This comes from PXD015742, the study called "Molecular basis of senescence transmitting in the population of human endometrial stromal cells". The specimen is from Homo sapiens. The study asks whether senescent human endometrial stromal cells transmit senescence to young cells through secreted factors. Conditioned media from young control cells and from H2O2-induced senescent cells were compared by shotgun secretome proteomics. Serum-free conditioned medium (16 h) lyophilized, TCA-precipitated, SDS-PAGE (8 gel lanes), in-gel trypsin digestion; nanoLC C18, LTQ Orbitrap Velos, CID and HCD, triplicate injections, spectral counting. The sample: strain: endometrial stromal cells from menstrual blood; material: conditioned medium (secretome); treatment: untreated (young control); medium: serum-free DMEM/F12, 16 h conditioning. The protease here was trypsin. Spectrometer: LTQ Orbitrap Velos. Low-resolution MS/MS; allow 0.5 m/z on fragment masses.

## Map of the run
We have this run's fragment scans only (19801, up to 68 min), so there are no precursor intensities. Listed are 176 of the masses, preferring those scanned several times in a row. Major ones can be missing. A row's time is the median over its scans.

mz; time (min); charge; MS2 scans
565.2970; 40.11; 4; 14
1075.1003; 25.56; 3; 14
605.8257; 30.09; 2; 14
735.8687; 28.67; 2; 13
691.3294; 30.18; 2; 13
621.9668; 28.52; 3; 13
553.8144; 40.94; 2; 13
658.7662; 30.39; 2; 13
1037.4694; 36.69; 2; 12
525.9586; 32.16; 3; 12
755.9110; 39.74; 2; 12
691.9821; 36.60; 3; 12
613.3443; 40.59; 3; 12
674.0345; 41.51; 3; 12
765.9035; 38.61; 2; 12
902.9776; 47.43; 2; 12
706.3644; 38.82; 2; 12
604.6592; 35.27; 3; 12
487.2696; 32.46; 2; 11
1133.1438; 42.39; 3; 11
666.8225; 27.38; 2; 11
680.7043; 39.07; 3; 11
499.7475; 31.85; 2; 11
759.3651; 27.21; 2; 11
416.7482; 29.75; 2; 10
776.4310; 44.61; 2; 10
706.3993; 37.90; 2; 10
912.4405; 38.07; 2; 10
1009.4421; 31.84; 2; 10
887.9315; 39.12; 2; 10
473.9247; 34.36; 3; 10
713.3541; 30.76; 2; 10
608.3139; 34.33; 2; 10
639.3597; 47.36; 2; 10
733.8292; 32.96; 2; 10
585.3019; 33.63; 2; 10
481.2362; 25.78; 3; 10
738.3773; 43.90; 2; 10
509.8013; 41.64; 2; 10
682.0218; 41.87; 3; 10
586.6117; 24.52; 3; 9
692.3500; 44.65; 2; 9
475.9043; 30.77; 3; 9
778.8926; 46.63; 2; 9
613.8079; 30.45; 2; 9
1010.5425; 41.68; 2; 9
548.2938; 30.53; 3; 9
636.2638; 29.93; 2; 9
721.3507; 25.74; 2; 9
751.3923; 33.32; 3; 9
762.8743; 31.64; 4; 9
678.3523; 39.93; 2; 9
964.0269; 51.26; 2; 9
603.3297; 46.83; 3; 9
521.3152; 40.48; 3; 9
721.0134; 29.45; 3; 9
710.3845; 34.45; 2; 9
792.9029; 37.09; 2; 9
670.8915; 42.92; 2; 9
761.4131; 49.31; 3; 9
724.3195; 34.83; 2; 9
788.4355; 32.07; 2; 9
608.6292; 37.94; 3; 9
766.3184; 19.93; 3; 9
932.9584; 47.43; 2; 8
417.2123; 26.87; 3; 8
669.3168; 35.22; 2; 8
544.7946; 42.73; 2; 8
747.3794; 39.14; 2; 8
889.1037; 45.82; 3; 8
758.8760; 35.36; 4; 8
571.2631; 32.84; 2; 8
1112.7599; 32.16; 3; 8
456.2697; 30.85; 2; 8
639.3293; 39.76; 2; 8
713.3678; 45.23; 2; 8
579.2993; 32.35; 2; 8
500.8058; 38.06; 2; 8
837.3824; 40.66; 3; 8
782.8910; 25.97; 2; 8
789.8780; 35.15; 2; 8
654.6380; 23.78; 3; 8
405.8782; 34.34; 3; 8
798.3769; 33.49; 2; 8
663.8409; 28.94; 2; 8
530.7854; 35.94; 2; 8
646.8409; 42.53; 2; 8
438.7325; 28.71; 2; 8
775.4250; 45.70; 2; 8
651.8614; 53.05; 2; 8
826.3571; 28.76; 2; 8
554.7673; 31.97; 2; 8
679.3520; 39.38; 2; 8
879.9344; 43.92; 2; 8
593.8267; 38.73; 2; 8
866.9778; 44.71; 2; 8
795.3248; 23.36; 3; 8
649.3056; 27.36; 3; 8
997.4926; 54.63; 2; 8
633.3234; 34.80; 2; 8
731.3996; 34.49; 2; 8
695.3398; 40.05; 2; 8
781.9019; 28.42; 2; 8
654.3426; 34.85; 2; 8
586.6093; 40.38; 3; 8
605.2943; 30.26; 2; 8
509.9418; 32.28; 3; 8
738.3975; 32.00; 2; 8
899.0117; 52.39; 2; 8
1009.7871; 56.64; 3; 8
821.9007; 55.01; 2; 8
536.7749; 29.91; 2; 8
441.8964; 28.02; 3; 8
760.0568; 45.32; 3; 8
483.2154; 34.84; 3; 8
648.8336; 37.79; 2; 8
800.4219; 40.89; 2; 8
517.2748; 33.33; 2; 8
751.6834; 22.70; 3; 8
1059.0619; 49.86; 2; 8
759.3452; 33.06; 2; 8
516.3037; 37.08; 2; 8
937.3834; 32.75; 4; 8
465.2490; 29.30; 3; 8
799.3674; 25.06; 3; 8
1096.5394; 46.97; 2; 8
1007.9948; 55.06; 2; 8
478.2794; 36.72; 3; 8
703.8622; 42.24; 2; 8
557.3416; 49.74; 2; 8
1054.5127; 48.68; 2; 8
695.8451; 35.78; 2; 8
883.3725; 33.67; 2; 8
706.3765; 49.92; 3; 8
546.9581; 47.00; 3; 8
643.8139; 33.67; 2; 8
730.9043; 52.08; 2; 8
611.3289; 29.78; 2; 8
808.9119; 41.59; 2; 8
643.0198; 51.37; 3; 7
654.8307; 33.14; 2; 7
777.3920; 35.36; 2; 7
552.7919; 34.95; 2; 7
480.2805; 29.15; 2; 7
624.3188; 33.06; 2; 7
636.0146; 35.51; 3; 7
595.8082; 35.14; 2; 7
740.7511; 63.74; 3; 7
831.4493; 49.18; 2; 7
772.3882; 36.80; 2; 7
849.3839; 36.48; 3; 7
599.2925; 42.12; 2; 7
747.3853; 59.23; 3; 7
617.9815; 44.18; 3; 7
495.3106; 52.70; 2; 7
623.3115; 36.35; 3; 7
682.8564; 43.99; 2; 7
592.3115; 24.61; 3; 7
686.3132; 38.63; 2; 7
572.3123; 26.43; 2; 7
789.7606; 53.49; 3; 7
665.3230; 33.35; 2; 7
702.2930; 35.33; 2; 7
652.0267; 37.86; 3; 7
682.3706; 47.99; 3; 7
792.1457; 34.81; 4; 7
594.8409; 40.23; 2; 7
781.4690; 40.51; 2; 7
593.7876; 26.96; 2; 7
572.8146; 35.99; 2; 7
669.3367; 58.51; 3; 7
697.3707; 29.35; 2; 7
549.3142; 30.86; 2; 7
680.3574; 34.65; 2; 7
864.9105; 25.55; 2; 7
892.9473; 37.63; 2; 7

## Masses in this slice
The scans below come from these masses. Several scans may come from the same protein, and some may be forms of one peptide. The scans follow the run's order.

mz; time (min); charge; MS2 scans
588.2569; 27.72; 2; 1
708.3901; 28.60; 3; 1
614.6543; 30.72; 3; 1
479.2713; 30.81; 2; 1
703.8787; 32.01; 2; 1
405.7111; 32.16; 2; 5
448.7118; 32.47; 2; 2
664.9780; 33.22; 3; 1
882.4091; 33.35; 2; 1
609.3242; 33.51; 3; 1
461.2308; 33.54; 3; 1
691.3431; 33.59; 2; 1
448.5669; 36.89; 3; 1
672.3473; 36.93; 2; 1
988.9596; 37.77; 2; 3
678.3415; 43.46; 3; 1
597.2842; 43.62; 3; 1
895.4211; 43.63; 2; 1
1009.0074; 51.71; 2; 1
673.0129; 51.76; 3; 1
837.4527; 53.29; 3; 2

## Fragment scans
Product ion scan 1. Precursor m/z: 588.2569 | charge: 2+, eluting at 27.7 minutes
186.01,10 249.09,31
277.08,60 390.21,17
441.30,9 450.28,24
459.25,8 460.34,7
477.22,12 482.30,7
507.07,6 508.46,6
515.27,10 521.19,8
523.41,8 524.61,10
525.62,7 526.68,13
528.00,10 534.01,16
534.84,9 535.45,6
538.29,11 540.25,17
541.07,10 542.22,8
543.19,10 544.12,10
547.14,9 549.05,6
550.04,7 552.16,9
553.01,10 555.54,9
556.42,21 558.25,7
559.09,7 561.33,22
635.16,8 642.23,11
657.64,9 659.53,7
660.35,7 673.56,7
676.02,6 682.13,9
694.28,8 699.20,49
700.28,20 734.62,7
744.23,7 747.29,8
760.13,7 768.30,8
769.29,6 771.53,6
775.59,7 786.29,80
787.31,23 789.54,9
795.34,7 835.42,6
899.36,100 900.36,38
Explained peaks:
249.09: a(2)
277.08: b(2)
390.21: b(3)
450.28: y(8) 2+
459.25: b(4)-H2O
477.22: b(4)
482.30: y(4)
642.23: y(5)
694.28: b(6)
699.20: y(6)
700.28: y(6) M+1
768.30: y(7)-H2O
786.29: y(7)
787.31: y(7) M+1
795.34: b(7)
899.36: y(8)
900.36: y(8) M+1
Peptide: FELSGC[Carbamidomethyl]TSM[Oxidation]K
Probability: 99%
Alternatives: none found
From: CCN family member 2 (CCN2, P29279)

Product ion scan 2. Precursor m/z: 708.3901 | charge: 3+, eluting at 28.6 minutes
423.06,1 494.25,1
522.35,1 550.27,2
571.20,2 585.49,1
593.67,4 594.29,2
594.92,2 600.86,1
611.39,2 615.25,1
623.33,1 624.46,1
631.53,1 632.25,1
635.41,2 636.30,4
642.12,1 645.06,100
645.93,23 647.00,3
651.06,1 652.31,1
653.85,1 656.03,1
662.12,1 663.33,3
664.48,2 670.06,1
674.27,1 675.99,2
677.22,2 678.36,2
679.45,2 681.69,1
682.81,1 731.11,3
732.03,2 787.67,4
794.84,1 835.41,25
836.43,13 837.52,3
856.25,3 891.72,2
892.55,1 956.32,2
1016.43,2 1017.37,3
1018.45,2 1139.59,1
Explained peaks:
645.06: y(11) 2+
663.33: b(6)
731.11: y(13) 2+
787.67: y(14) 2+
835.41: b(8)
836.43: b(8) M+1
856.25: y(15) 2+
956.32: y(17) 2+
Peptide: VLEAHLGDPKPRPLPAC[Carbamidomethyl]PR
Probability: 90%
Alternatives: none found
From: Membrane-bound transcription factor site-1 protease (MBTPS1, Q14703)

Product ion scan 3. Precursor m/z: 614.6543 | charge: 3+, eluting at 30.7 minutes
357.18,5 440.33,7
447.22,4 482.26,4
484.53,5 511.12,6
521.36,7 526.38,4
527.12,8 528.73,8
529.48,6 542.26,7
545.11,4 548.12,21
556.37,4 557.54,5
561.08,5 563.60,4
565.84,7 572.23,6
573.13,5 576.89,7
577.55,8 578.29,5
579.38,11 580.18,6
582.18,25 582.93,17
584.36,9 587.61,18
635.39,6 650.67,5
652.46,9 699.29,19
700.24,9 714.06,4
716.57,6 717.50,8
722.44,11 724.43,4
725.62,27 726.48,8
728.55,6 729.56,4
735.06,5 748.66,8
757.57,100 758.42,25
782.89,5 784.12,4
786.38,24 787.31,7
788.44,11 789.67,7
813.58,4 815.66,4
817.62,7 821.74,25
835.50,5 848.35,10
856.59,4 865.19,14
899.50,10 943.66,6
Compared with scan 1, this peptide measures about 666.44 Da heavier. The peaks in common include that scan's y(4), y(6), y(7) and y(8). Moved by the same mass: that scan's b(2) to 943.66 (b(8) here).
Explained peaks:
482.26: y(4)
521.36: b(5)-H2O
528.73: b(9) 2+
548.12: y(14) 3+
579.38: y(10)-H2O 2+
652.46: y(11) 2+
699.29: y(6)
700.24: y(6) M+1
722.44: b(13)-H2O 2+
748.66: y(13)-H2O 2+
757.57: y(13) 2+
786.38: y(7)
787.31: y(7) M+1
821.74: y(14) 2+
848.35: b(15) 2+
865.19: y(15) 2+
899.50: y(8)
943.66: b(8)
Peptide: ISKPIKFELSGC[Carbamidomethyl]TSM[Oxidation]K
Probability: 99%
Alternatives: none found
From: CCN family member 2 (CCN2, P29279)

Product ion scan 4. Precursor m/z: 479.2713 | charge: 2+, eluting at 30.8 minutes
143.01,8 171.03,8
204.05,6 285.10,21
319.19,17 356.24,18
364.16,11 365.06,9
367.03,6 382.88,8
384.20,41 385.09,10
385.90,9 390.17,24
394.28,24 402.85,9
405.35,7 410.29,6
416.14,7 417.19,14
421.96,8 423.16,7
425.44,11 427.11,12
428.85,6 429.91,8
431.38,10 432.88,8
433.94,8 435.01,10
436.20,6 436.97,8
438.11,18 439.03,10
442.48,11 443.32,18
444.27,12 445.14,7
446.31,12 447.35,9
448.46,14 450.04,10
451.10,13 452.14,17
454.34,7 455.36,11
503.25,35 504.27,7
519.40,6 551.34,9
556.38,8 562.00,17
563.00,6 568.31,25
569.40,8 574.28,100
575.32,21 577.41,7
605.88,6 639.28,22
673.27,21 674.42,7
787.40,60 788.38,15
Explained peaks:
143.01: a(2)
171.03: b(2)
285.10: b(3)
356.24: y(3)-H2O or a(4)
384.20: b(4)
385.09: b(4) M+1
394.28: y(7) 2+
455.36: b(5)
503.25: y(4)
504.27: y(4) M+1
574.28: y(5)
575.32: y(5) M+1
673.27: y(6)
674.42: y(6) M+1
787.40: y(7)
788.38: y(7) M+1
Peptide: GLNVAEVQK
Probability: 80%
Alternatives: another sequence or form - 20%
From: Slit homolog 1 protein (SLIT1, O75093), if the peptide is right

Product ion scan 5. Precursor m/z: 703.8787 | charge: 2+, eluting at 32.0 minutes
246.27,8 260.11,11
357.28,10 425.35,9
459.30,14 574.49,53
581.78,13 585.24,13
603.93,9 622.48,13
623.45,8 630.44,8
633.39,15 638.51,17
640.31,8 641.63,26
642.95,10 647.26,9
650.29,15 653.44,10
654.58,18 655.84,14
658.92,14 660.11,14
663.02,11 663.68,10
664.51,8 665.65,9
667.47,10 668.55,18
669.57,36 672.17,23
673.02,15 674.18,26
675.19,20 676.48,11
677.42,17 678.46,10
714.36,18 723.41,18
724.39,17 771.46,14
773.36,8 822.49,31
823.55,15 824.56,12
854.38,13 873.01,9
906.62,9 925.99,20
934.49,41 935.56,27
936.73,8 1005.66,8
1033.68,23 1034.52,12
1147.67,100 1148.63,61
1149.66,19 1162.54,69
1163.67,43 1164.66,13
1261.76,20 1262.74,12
Explained peaks:
260.11: b(2)
357.28: b(3)
459.30: y(5)
574.49: y(11) 2+
585.24: b(5)
622.48: y(6)
638.51: y(12) 2+
667.47: b(6)-NH3
723.41: y(7)
822.49: y(8)
823.55: y(8) M+1
1005.66: b(9)
1147.67: y(11)
1148.63: y(11) M+1
Peptide: MKPDIVTYGAGVR
Probability: 99%
Alternatives: none found
From: Membrane-bound transcription factor site-1 protease (MBTPS1, Q14703)

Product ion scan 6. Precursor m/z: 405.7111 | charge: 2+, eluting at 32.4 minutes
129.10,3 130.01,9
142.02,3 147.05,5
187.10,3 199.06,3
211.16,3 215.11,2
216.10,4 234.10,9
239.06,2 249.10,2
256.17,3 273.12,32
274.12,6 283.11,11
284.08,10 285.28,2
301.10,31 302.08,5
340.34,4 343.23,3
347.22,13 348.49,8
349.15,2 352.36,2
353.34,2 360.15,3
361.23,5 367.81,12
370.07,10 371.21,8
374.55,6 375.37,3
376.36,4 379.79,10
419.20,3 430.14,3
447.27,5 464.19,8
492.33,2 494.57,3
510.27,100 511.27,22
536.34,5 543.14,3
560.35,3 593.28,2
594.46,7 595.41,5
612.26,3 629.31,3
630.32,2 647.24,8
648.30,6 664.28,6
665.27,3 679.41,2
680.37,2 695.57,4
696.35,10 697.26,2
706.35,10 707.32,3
Explained peaks:
129.10: y(1)-H2O
130.01: y(1)-NH3
147.05: y(1)
216.10: y(2)-H2O
234.10: y(2)
283.11: y(5) 2+
347.22: y(3)
464.19: b(4)
647.24: b(6)-NH3
664.28: b(6)
665.27: b(6) M+1
696.35: y(6)
697.26: y(6) M+1
Peptide: NMFAISK
Probability: 98%
Alternatives: none found
From: Ewing's tumor-associated antigen 1 (ETAA1, Q9NY74)

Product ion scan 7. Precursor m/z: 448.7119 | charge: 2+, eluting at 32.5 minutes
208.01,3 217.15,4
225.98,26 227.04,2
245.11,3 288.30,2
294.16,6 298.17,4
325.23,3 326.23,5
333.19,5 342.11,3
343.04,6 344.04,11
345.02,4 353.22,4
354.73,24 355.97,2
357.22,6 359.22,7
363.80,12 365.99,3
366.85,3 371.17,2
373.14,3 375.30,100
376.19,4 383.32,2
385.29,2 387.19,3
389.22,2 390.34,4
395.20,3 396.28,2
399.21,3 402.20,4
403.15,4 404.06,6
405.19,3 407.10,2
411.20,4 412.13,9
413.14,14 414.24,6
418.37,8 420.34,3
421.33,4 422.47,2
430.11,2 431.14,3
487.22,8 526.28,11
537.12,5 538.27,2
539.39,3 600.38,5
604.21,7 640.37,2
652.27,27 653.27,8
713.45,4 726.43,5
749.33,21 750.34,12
Explained peaks: no ion series assigned
Peptide: no peptide assigned

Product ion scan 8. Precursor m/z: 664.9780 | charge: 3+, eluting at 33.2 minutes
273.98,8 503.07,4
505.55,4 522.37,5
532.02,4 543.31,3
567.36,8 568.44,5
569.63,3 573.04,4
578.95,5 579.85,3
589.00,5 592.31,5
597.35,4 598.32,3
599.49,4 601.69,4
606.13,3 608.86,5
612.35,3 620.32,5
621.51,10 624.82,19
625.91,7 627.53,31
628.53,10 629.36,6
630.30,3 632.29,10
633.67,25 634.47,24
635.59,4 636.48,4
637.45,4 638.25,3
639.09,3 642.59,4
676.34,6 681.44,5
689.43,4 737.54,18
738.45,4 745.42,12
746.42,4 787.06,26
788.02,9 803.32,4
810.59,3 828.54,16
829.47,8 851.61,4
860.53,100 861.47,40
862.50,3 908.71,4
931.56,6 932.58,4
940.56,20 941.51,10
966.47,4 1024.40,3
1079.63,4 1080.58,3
Explained peaks:
567.36: b(9) 2+
621.51: y(15)-H2O 3+
624.82: b(10) 2+
627.53: y(15) 3+
632.29: y(5)
676.34: b(5)
681.44: b(11) 2+
737.54: y(12) 2+
745.42: y(6)
746.42: y(6) M+1
787.06: y(13) 2+
810.59: b(13) 2+
860.53: y(7) or y(14) 2+
940.56: y(15) 2+
Peptide: LC[Carbamidomethyl]M[Oxidation]VRPC[Carbamidomethyl]EADLEENIK
Probability: 99%
Alternatives: none found
From: CCN family member 2 (CCN2, P29279)

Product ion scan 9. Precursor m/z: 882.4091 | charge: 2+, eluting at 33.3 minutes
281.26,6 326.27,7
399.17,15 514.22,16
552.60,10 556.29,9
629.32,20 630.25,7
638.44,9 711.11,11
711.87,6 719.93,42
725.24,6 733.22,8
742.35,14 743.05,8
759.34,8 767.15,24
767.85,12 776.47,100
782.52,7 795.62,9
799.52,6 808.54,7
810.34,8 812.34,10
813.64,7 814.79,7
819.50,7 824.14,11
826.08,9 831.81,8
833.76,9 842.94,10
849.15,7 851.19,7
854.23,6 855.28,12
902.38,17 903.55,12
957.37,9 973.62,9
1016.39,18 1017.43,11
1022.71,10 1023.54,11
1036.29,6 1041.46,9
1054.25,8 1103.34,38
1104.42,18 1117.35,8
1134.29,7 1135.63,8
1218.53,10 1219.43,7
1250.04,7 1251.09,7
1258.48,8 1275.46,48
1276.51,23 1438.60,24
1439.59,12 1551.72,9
Explained peaks:
326.27: b(3)
399.17: y(3)
514.22: y(4)
629.32: y(5)
630.25: y(5) M+1
638.44: y(11) 2+
719.93: y(12) 2+
725.24: y(6)-NH3
742.35: y(6)
776.47: y(13) 2+
826.08: y(14) 2+
902.38: y(7)
903.55: y(7) M+1
1016.39: y(8)
1017.43: y(8) M+1
1103.34: y(9)
1104.42: y(9) M+1
1135.63: b(10)
1218.53: y(10)
1219.43: y(10) M+1
1258.48: y(11)-NH3
1275.46: y(11)
1276.51: y(11) M+1
1438.60: y(12)
1439.59: y(12) M+1
1551.72: y(13)
Peptide: IVLYGDSNC[Carbamidomethyl]LDDSHR
Probability: 99%
Alternatives: none found
From: Membrane-bound transcription factor site-1 protease (MBTPS1, Q14703)

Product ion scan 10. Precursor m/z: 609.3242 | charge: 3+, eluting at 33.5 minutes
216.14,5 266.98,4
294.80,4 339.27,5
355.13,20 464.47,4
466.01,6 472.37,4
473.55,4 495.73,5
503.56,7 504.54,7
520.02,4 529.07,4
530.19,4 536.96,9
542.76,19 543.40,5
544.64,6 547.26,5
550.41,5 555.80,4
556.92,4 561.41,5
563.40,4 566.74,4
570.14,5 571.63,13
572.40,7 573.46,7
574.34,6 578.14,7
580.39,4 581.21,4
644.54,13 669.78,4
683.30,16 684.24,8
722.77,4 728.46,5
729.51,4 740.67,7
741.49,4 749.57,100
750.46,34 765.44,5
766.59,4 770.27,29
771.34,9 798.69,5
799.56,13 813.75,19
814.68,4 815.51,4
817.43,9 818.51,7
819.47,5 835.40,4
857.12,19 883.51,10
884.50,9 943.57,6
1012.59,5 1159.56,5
Against scan 3, the neutral mass is about 15.99 Da lighter. Recurring here: scan 3's b(8) and b(9) 2+. Moved by the same mass, divided by the ion's charge: scan 3's y(6) to 683.30, y(7) to 770.27, y(8) to 883.51, y(11) 2+ to 644.54, y(13) 2+ to 749.57.
Explained peaks:
472.37: b(8) 2+
529.07: b(9) 2+
536.96: y(14)-H2O 3+ or y(14)-NH3 3+
542.76: y(14) 3+
580.39: y(10) 2+
644.54: y(11) 2+
683.30: y(6)
684.24: y(6) M+1
749.57: y(13) 2+
770.27: y(7)
771.34: y(7) M+1
813.75: y(14) 2+
857.12: y(15) 2+
883.51: y(8)
943.57: b(8)
1012.59: y(9)
1159.56: y(10)
Peptide: ISKPIKFELSGC[Carbamidomethyl]TSMK
Probability: 99%
Alternatives: none found
From: CCN family member 2 (CCN2, P29279)

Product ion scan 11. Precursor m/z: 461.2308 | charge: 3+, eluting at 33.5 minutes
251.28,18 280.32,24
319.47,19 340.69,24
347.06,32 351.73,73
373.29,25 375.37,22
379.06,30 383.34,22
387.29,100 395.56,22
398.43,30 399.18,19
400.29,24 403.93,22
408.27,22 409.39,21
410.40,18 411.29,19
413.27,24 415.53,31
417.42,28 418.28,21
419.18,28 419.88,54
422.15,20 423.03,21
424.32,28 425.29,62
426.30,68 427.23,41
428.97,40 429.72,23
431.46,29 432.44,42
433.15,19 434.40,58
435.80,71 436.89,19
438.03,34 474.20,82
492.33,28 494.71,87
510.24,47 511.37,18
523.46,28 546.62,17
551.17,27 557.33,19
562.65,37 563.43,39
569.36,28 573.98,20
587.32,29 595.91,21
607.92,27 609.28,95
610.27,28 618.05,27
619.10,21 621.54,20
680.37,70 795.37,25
Explained peaks:
340.69: y(6) 2+
347.06: y(3)
351.73: b(6) 2+
387.29: b(7) 2+
398.43: y(7) 2+
474.20: b(4)
569.36: b(5)-H2O
587.32: b(5)
609.28: y(5)
610.27: y(5) M+1
680.37: y(6)
795.37: y(7)
Peptide: RLGM[Oxidation]IDAFDEAK
Probability: 98%
Alternatives: none found
From: Serpin B8 (SERPINB8, P50452)

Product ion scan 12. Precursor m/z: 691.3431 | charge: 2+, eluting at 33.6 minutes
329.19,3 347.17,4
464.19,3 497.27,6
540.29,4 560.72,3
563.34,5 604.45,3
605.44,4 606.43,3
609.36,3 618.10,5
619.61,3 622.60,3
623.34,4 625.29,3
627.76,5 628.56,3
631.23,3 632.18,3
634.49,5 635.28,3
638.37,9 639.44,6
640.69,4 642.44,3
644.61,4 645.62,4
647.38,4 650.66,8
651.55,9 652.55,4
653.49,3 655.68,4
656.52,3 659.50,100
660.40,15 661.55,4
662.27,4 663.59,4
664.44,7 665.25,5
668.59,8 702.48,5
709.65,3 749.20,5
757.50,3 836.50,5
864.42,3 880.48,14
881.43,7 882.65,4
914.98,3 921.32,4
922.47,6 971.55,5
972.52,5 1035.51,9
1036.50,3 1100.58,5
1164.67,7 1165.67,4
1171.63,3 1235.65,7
Explained peaks:
347.17: y(3)
609.36: y(5)
702.48: b(6)
1035.51: b(9)
1036.50: b(9) M+1
1164.67: b(10)
1165.67: b(10) M+1
1235.65: b(11)
Peptide: RLGM[Oxidation]IDAFDEAK
Probability: 90%
Alternatives: none found
From: Serpin B8 (SERPINB8, P50452)

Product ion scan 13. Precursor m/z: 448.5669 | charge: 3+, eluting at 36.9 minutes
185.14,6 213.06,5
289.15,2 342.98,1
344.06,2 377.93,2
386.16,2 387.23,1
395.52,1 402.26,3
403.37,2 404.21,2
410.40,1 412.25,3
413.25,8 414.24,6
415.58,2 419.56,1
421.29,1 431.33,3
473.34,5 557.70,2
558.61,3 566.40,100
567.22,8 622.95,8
Explained peaks:
185.14: a(2)
213.06: b(2)
402.26: y(3)
473.34: y(7) 2+
566.40: y(8) 2+
622.95: y(9) 2+
Peptide: VLWDQYHNLR
Probability: 99%
Alternatives: none found
From: Membrane-bound transcription factor site-1 protease (MBTPS1, Q14703)

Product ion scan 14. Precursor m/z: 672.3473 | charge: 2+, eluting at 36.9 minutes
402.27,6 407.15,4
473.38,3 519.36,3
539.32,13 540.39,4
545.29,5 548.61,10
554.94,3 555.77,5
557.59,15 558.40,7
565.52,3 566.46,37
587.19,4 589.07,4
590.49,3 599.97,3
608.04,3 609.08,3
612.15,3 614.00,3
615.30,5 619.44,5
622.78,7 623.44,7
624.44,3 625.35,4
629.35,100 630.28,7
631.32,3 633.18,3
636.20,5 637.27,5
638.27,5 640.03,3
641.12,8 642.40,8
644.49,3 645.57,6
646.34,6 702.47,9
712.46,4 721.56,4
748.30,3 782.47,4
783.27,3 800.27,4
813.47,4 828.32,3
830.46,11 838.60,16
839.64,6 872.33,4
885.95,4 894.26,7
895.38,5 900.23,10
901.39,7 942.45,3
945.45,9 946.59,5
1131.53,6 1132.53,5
Explained peaks:
402.27: y(3)
539.32: y(4)
540.39: y(4) M+1
566.46: y(8) 2+
625.35: b(5)-NH3
642.40: b(5)
702.47: y(5)
830.46: y(6)
942.45: b(7)
945.45: y(7)
946.59: y(7) M+1
1131.53: y(8)
1132.53: y(8) M+1
Peptide: VLWDQYHNLR
Probability: 99%
Alternatives: none found
From: Membrane-bound transcription factor site-1 protease (MBTPS1, Q14703)

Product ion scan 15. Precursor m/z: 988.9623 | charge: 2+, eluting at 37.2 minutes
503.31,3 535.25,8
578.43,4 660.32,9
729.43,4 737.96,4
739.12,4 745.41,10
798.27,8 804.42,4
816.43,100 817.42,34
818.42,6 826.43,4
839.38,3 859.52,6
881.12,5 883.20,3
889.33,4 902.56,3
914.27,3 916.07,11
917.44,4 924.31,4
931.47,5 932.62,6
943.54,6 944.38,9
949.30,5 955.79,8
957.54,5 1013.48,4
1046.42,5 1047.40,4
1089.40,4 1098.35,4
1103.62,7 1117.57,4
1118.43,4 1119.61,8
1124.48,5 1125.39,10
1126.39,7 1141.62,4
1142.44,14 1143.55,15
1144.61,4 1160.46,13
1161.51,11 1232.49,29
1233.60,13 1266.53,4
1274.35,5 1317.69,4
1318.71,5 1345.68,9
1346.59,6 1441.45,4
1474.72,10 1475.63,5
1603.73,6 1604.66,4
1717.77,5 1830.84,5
Against scan 8, the neutral mass is about 16.00 Da lighter. Recurring here: scan 8's y(6). Shifted by that mass, divided by the ion's charge: that scan's b(5) to 660.32, y(15) 2+ to 932.62.
Explained peaks:
503.31: y(4)
660.32: b(5)
729.43: a(6)
745.41: y(6)
916.07: b(15) 2+
917.44: b(7)
931.47: y(8)
932.62: y(15) 2+
1046.42: b(8)
1047.40: b(8) M+1
1117.57: b(9)
1118.43: b(9) M+1
1232.49: b(10)
1233.60: b(10) M+1
1345.68: b(11)
1346.59: b(11) M+1
1474.72: b(12)
1475.63: b(12) M+1
1603.73: b(13)
1604.66: b(13) M+1
1717.77: b(14)
1830.84: b(15)
Peptide: LC[Carbamidomethyl]MVRPC[Carbamidomethyl]EADLEENIK
Probability: 99%
Alternatives: none found
From: CCN family member 2 (CCN2, P29279)

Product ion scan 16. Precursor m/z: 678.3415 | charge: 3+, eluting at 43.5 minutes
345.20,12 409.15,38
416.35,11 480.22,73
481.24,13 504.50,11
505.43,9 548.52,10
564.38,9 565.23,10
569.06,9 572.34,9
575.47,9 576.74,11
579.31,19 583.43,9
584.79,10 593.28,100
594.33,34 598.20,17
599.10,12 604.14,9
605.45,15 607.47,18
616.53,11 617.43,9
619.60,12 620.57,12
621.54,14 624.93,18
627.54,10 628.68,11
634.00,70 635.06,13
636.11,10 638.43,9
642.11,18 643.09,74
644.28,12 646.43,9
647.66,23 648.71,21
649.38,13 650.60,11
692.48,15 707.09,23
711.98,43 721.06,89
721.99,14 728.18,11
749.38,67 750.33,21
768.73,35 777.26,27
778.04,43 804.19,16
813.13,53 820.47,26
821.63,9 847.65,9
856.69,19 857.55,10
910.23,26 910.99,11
Explained peaks:
409.15: y(3)
480.22: y(4)
481.24: y(4) M+1
593.28: y(5)
594.33: y(5) M+1
607.47: b(12) 2+
634.00: b(13)-H2O 2+
643.09: b(13) 2+
692.48: y(6)
711.98: b(15)-H2O 2+
721.06: b(15) 2+
749.38: y(7)
750.33: y(7) M+1
813.13: b(17) 2+
820.47: y(8)
821.63: y(8) M+1
856.69: b(18) 2+
910.23: y(18) 2+
Peptide: TLDDGLGHGTFVAGVIASM[Oxidation]R
Probability: 90%
Alternatives: none found
From: Membrane-bound transcription factor site-1 protease (MBTPS1, Q14703)

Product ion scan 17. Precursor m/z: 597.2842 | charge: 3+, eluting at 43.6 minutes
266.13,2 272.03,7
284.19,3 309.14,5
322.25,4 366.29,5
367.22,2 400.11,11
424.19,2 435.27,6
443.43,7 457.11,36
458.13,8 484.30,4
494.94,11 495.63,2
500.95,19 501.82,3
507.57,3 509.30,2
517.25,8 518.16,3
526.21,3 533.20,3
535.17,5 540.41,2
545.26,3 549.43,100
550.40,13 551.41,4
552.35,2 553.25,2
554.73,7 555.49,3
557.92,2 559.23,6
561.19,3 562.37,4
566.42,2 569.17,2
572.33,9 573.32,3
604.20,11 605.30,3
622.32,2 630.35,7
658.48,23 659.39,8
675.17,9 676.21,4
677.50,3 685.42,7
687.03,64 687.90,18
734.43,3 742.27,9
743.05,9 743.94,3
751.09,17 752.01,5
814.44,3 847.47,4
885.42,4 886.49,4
Explained peaks:
322.25: y(2)
400.11: b(3)-H2O
435.27: y(3)
457.11: b(4)-H2O
500.95: y(8) 2+
549.43: y(9) 2+
572.33: y(4)
573.32: y(4) M+1
604.20: b(5)-H2O
622.32: b(5)
658.48: y(11) 2+
675.17: b(6)-H2O
685.42: y(5)
687.03: y(12) 2+
751.09: y(13) 2+
814.44: y(6)
885.42: y(7)
Peptide: EC[Carbamidomethyl]QGFAPDAELHIFR
Probability: 99%
Alternatives: none found
From: Membrane-bound transcription factor site-1 protease (MBTPS1, Q14703)

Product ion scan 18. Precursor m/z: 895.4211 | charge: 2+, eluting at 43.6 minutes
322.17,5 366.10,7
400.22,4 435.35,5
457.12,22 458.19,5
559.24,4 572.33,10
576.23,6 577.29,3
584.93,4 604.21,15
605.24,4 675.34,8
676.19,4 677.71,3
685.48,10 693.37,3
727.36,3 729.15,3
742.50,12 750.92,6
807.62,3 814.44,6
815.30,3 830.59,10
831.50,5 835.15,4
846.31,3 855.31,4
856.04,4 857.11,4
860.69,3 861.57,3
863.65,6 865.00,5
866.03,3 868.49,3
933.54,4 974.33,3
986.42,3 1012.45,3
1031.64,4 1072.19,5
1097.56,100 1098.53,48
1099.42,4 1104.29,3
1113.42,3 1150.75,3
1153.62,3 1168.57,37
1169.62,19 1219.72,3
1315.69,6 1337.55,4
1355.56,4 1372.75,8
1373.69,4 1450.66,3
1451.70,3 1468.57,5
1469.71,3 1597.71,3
Same neutral mass as scan 17, at another charge and at about the same time. Shared peaks include that scan's y(2), y(3), y(4), y(5), y(6) and y(13) 2+.
Explained peaks:
322.17: y(2)
400.22: b(3)-H2O
435.35: y(3)
457.12: b(4)-H2O
572.33: y(4)
584.93: y(10) 2+
604.21: b(5)-H2O
675.34: b(6)-H2O
685.48: y(5)
693.37: b(6)
750.92: y(13) 2+
814.44: y(6)
815.30: y(6) M+1
868.49: y(7)-NH3
1097.56: y(9)
1098.53: y(9) M+1
1168.57: y(10)
1169.62: y(10) M+1
1315.69: y(11)
1337.55: b(12)-H2O
1355.56: b(12)
1372.75: y(12)
1373.69: y(12) M+1
1450.66: b(13)-H2O
1451.70: b(13)-NH3
1468.57: b(13)
1469.71: b(13) M+1
1597.71: b(14)-H2O
Peptide: EC[Carbamidomethyl]QGFAPDAELHIFR
Probability: 99%
Alternatives: none found
From: Membrane-bound transcription factor site-1 protease (MBTPS1, Q14703)

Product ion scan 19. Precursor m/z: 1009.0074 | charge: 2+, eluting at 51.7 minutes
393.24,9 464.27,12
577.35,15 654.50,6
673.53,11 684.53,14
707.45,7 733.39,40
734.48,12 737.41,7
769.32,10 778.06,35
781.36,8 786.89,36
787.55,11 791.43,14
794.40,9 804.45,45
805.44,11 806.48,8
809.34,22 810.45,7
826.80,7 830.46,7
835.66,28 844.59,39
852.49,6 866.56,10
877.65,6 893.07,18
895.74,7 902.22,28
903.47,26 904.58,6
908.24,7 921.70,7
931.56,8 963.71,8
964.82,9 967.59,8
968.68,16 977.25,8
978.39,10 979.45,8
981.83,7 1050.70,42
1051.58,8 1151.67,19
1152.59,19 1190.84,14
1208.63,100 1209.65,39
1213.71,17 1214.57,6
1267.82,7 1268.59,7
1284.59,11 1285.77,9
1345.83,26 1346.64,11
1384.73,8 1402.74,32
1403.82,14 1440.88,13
Compared with scan 16, the neutral mass is about 16.00 Da lighter. Moved by the same mass: that scan's y(3) to 393.24, y(4) to 464.27, y(5) to 577.35, y(7) to 733.39, y(8) to 804.45.
Explained peaks:
393.24: y(3)
464.27: y(4)
577.35: y(5)
654.50: b(7)-H2O
673.53: y(13) 2+
733.39: y(7)
734.48: y(7) M+1
781.36: a(8)
786.89: y(16) 2+
791.43: b(8)-H2O
804.45: y(8)
805.44: y(8) M+1
809.34: b(8)
810.45: b(8) M+1
844.59: y(17) 2+
866.56: b(9)
902.22: y(18) 2+
903.47: y(9)
904.58: y(9) M+1
967.59: b(10)
1050.70: y(10)
1051.58: y(10) M+1
1151.67: y(11)
1208.63: y(12)
1209.65: y(12) M+1
1213.71: b(12)
1214.57: b(12) M+1
1284.59: b(13)
1285.77: b(13) M+1
1345.83: y(13)
1346.64: y(13) M+1
1384.73: y(14)-H2O
1402.74: y(14)
1403.82: y(14) M+1
1440.88: b(15)
Peptide: TLDDGLGHGTFVAGVIASMR
Probability: 99%
Alternatives: none found
From: Membrane-bound transcription factor site-1 protease (MBTPS1, Q14703)

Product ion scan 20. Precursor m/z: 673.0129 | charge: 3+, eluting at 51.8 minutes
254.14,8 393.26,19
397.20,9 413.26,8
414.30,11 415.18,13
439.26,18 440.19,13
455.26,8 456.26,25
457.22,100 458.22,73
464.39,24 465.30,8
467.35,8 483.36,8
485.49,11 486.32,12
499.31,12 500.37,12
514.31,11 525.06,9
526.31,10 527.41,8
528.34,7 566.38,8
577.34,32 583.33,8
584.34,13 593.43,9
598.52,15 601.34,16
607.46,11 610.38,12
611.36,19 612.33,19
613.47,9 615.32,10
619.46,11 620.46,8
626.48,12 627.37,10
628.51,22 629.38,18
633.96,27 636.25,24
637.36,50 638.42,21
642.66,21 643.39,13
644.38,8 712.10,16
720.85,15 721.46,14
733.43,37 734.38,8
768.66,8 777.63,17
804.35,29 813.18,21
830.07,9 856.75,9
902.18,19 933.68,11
Same neutral mass as scan 19, at another charge and at about the same time. Shared peaks include that scan's y(3), y(4), y(5), y(7) and y(18) 2+.
Explained peaks:
393.26: y(3)
464.39: y(4)
465.30: y(4) M+1
577.34: y(5)
607.46: b(12) 2+
615.32: b(6)
720.85: b(15) 2+
733.43: y(7)
734.38: y(7) M+1
768.66: b(16)-H2O 2+
777.63: b(16) 2+
813.18: b(17) 2+
856.75: b(18) 2+
902.18: y(18) 2+
Peptide: TLDDGLGHGTFVAGVIASMR
Probability: 90%
Alternatives: none found
From: Membrane-bound transcription factor site-1 protease (MBTPS1, Q14703)

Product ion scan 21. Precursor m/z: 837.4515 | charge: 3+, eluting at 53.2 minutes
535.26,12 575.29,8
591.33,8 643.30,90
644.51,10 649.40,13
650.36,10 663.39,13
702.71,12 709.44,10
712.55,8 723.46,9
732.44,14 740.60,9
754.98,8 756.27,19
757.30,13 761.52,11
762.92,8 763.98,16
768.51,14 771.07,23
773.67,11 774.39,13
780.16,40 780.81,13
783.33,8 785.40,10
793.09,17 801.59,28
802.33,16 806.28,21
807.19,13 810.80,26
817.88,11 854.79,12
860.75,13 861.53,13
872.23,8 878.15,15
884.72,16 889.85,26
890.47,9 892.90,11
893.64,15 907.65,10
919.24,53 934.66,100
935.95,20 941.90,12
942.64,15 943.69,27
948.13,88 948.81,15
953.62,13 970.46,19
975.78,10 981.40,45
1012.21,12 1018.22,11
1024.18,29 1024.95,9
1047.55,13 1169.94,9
Explained peaks:
643.30: y(7)
732.44: b(14) 2+
756.27: y(8)
771.07: y(15) 2+
934.66: b(17) 2+
941.90: y(18) 2+
970.46: b(9)
1047.55: y(10)
Peptide: QETAVVENVPILGLYQIPAEGGGR
Probability: 90%
Alternatives: none found
From: Membrane-bound transcription factor site-1 protease (MBTPS1, Q14703)

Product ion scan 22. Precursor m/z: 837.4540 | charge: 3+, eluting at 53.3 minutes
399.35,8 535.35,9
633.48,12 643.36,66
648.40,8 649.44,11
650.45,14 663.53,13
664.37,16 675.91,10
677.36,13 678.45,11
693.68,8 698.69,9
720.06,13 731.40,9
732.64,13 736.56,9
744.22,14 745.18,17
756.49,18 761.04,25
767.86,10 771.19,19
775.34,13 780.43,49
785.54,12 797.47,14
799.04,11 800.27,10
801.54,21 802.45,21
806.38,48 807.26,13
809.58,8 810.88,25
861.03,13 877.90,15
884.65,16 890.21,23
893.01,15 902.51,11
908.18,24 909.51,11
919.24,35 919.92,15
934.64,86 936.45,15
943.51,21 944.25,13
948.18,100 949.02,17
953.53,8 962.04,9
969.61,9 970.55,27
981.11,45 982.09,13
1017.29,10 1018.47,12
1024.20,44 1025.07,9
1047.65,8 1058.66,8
The same precursor as scan 21 and at about the same time. Recurring here: scan 21's b(9), b(14) 2+, b(17) 2+, y(7), y(8), y(10) and y(15) 2+.
Explained peaks:
643.36: y(7)
675.91: b(13) 2+
732.64: b(14) 2+
756.49: y(8)
771.19: y(15) 2+
877.90: y(17) 2+ or b(16) 2+
884.65: y(9)
934.64: b(17) 2+
953.53: b(9)-NH3
970.55: b(9)
1047.65: y(10)
Peptide: QETAVVENVPILGLYQIPAEGGGR
Probability: 90%
Alternatives: none found
From: Membrane-bound transcription factor site-1 protease (MBTPS1, Q14703)

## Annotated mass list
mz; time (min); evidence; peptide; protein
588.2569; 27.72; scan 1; FELSGC[Carbamidomethyl]TSM[Oxidation]K; CCN2
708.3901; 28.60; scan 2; VLEAHLGDPKPRPLPAC[Carbamidomethyl]PR; MBTPS1
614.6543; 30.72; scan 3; ISKPIKFELSGC[Carbamidomethyl]TSM[Oxidation]K; CCN2
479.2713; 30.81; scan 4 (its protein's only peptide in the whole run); GLNVAEVQK (uncertain); SLIT1, if the peptide is right (rests on one peptide)
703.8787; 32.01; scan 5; MKPDIVTYGAGVR; MBTPS1
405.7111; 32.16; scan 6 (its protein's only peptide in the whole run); NMFAISK; ETAA1 (rests on one peptide)
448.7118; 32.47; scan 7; not assigned; -
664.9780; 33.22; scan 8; LC[Carbamidomethyl]M[Oxidation]VRPC[Carbamidomethyl]EADLEENIK; CCN2
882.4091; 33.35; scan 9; IVLYGDSNC[Carbamidomethyl]LDDSHR; MBTPS1
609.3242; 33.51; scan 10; ISKPIKFELSGC[Carbamidomethyl]TSMK; CCN2
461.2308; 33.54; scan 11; RLGM[Oxidation]IDAFDEAK; SERPINB8
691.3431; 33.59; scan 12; RLGM[Oxidation]IDAFDEAK; SERPINB8
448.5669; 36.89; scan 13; VLWDQYHNLR; MBTPS1
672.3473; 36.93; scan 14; VLWDQYHNLR; MBTPS1
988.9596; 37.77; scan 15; LC[Carbamidomethyl]MVRPC[Carbamidomethyl]EADLEENIK; CCN2
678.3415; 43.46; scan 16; TLDDGLGHGTFVAGVIASM[Oxidation]R; MBTPS1
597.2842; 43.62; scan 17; EC[Carbamidomethyl]QGFAPDAELHIFR; MBTPS1
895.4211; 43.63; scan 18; EC[Carbamidomethyl]QGFAPDAELHIFR; MBTPS1
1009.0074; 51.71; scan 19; TLDDGLGHGTFVAGVIASMR; MBTPS1
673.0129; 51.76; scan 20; TLDDGLGHGTFVAGVIASMR; MBTPS1
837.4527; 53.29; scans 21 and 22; QETAVVENVPILGLYQIPAEGGGR; MBTPS1

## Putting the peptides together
- Scans 1, 3, 8, 10 and 15: 3 peptides of CCN family member 2 (CCN2, P29279). These scans cover residues 236-251 and 262-277 of its 349 residues.
- Scans 2, 5, 9, 13, 14, 16, 17, 18, 19, 20, 21 and 22: 7 peptides of Membrane-bound transcription factor site-1 protease (MBTPS1, Q14703). These scans cover residues 242-276, 387-399, 623-632, 817-855 and 911-929 of its 1052 residues.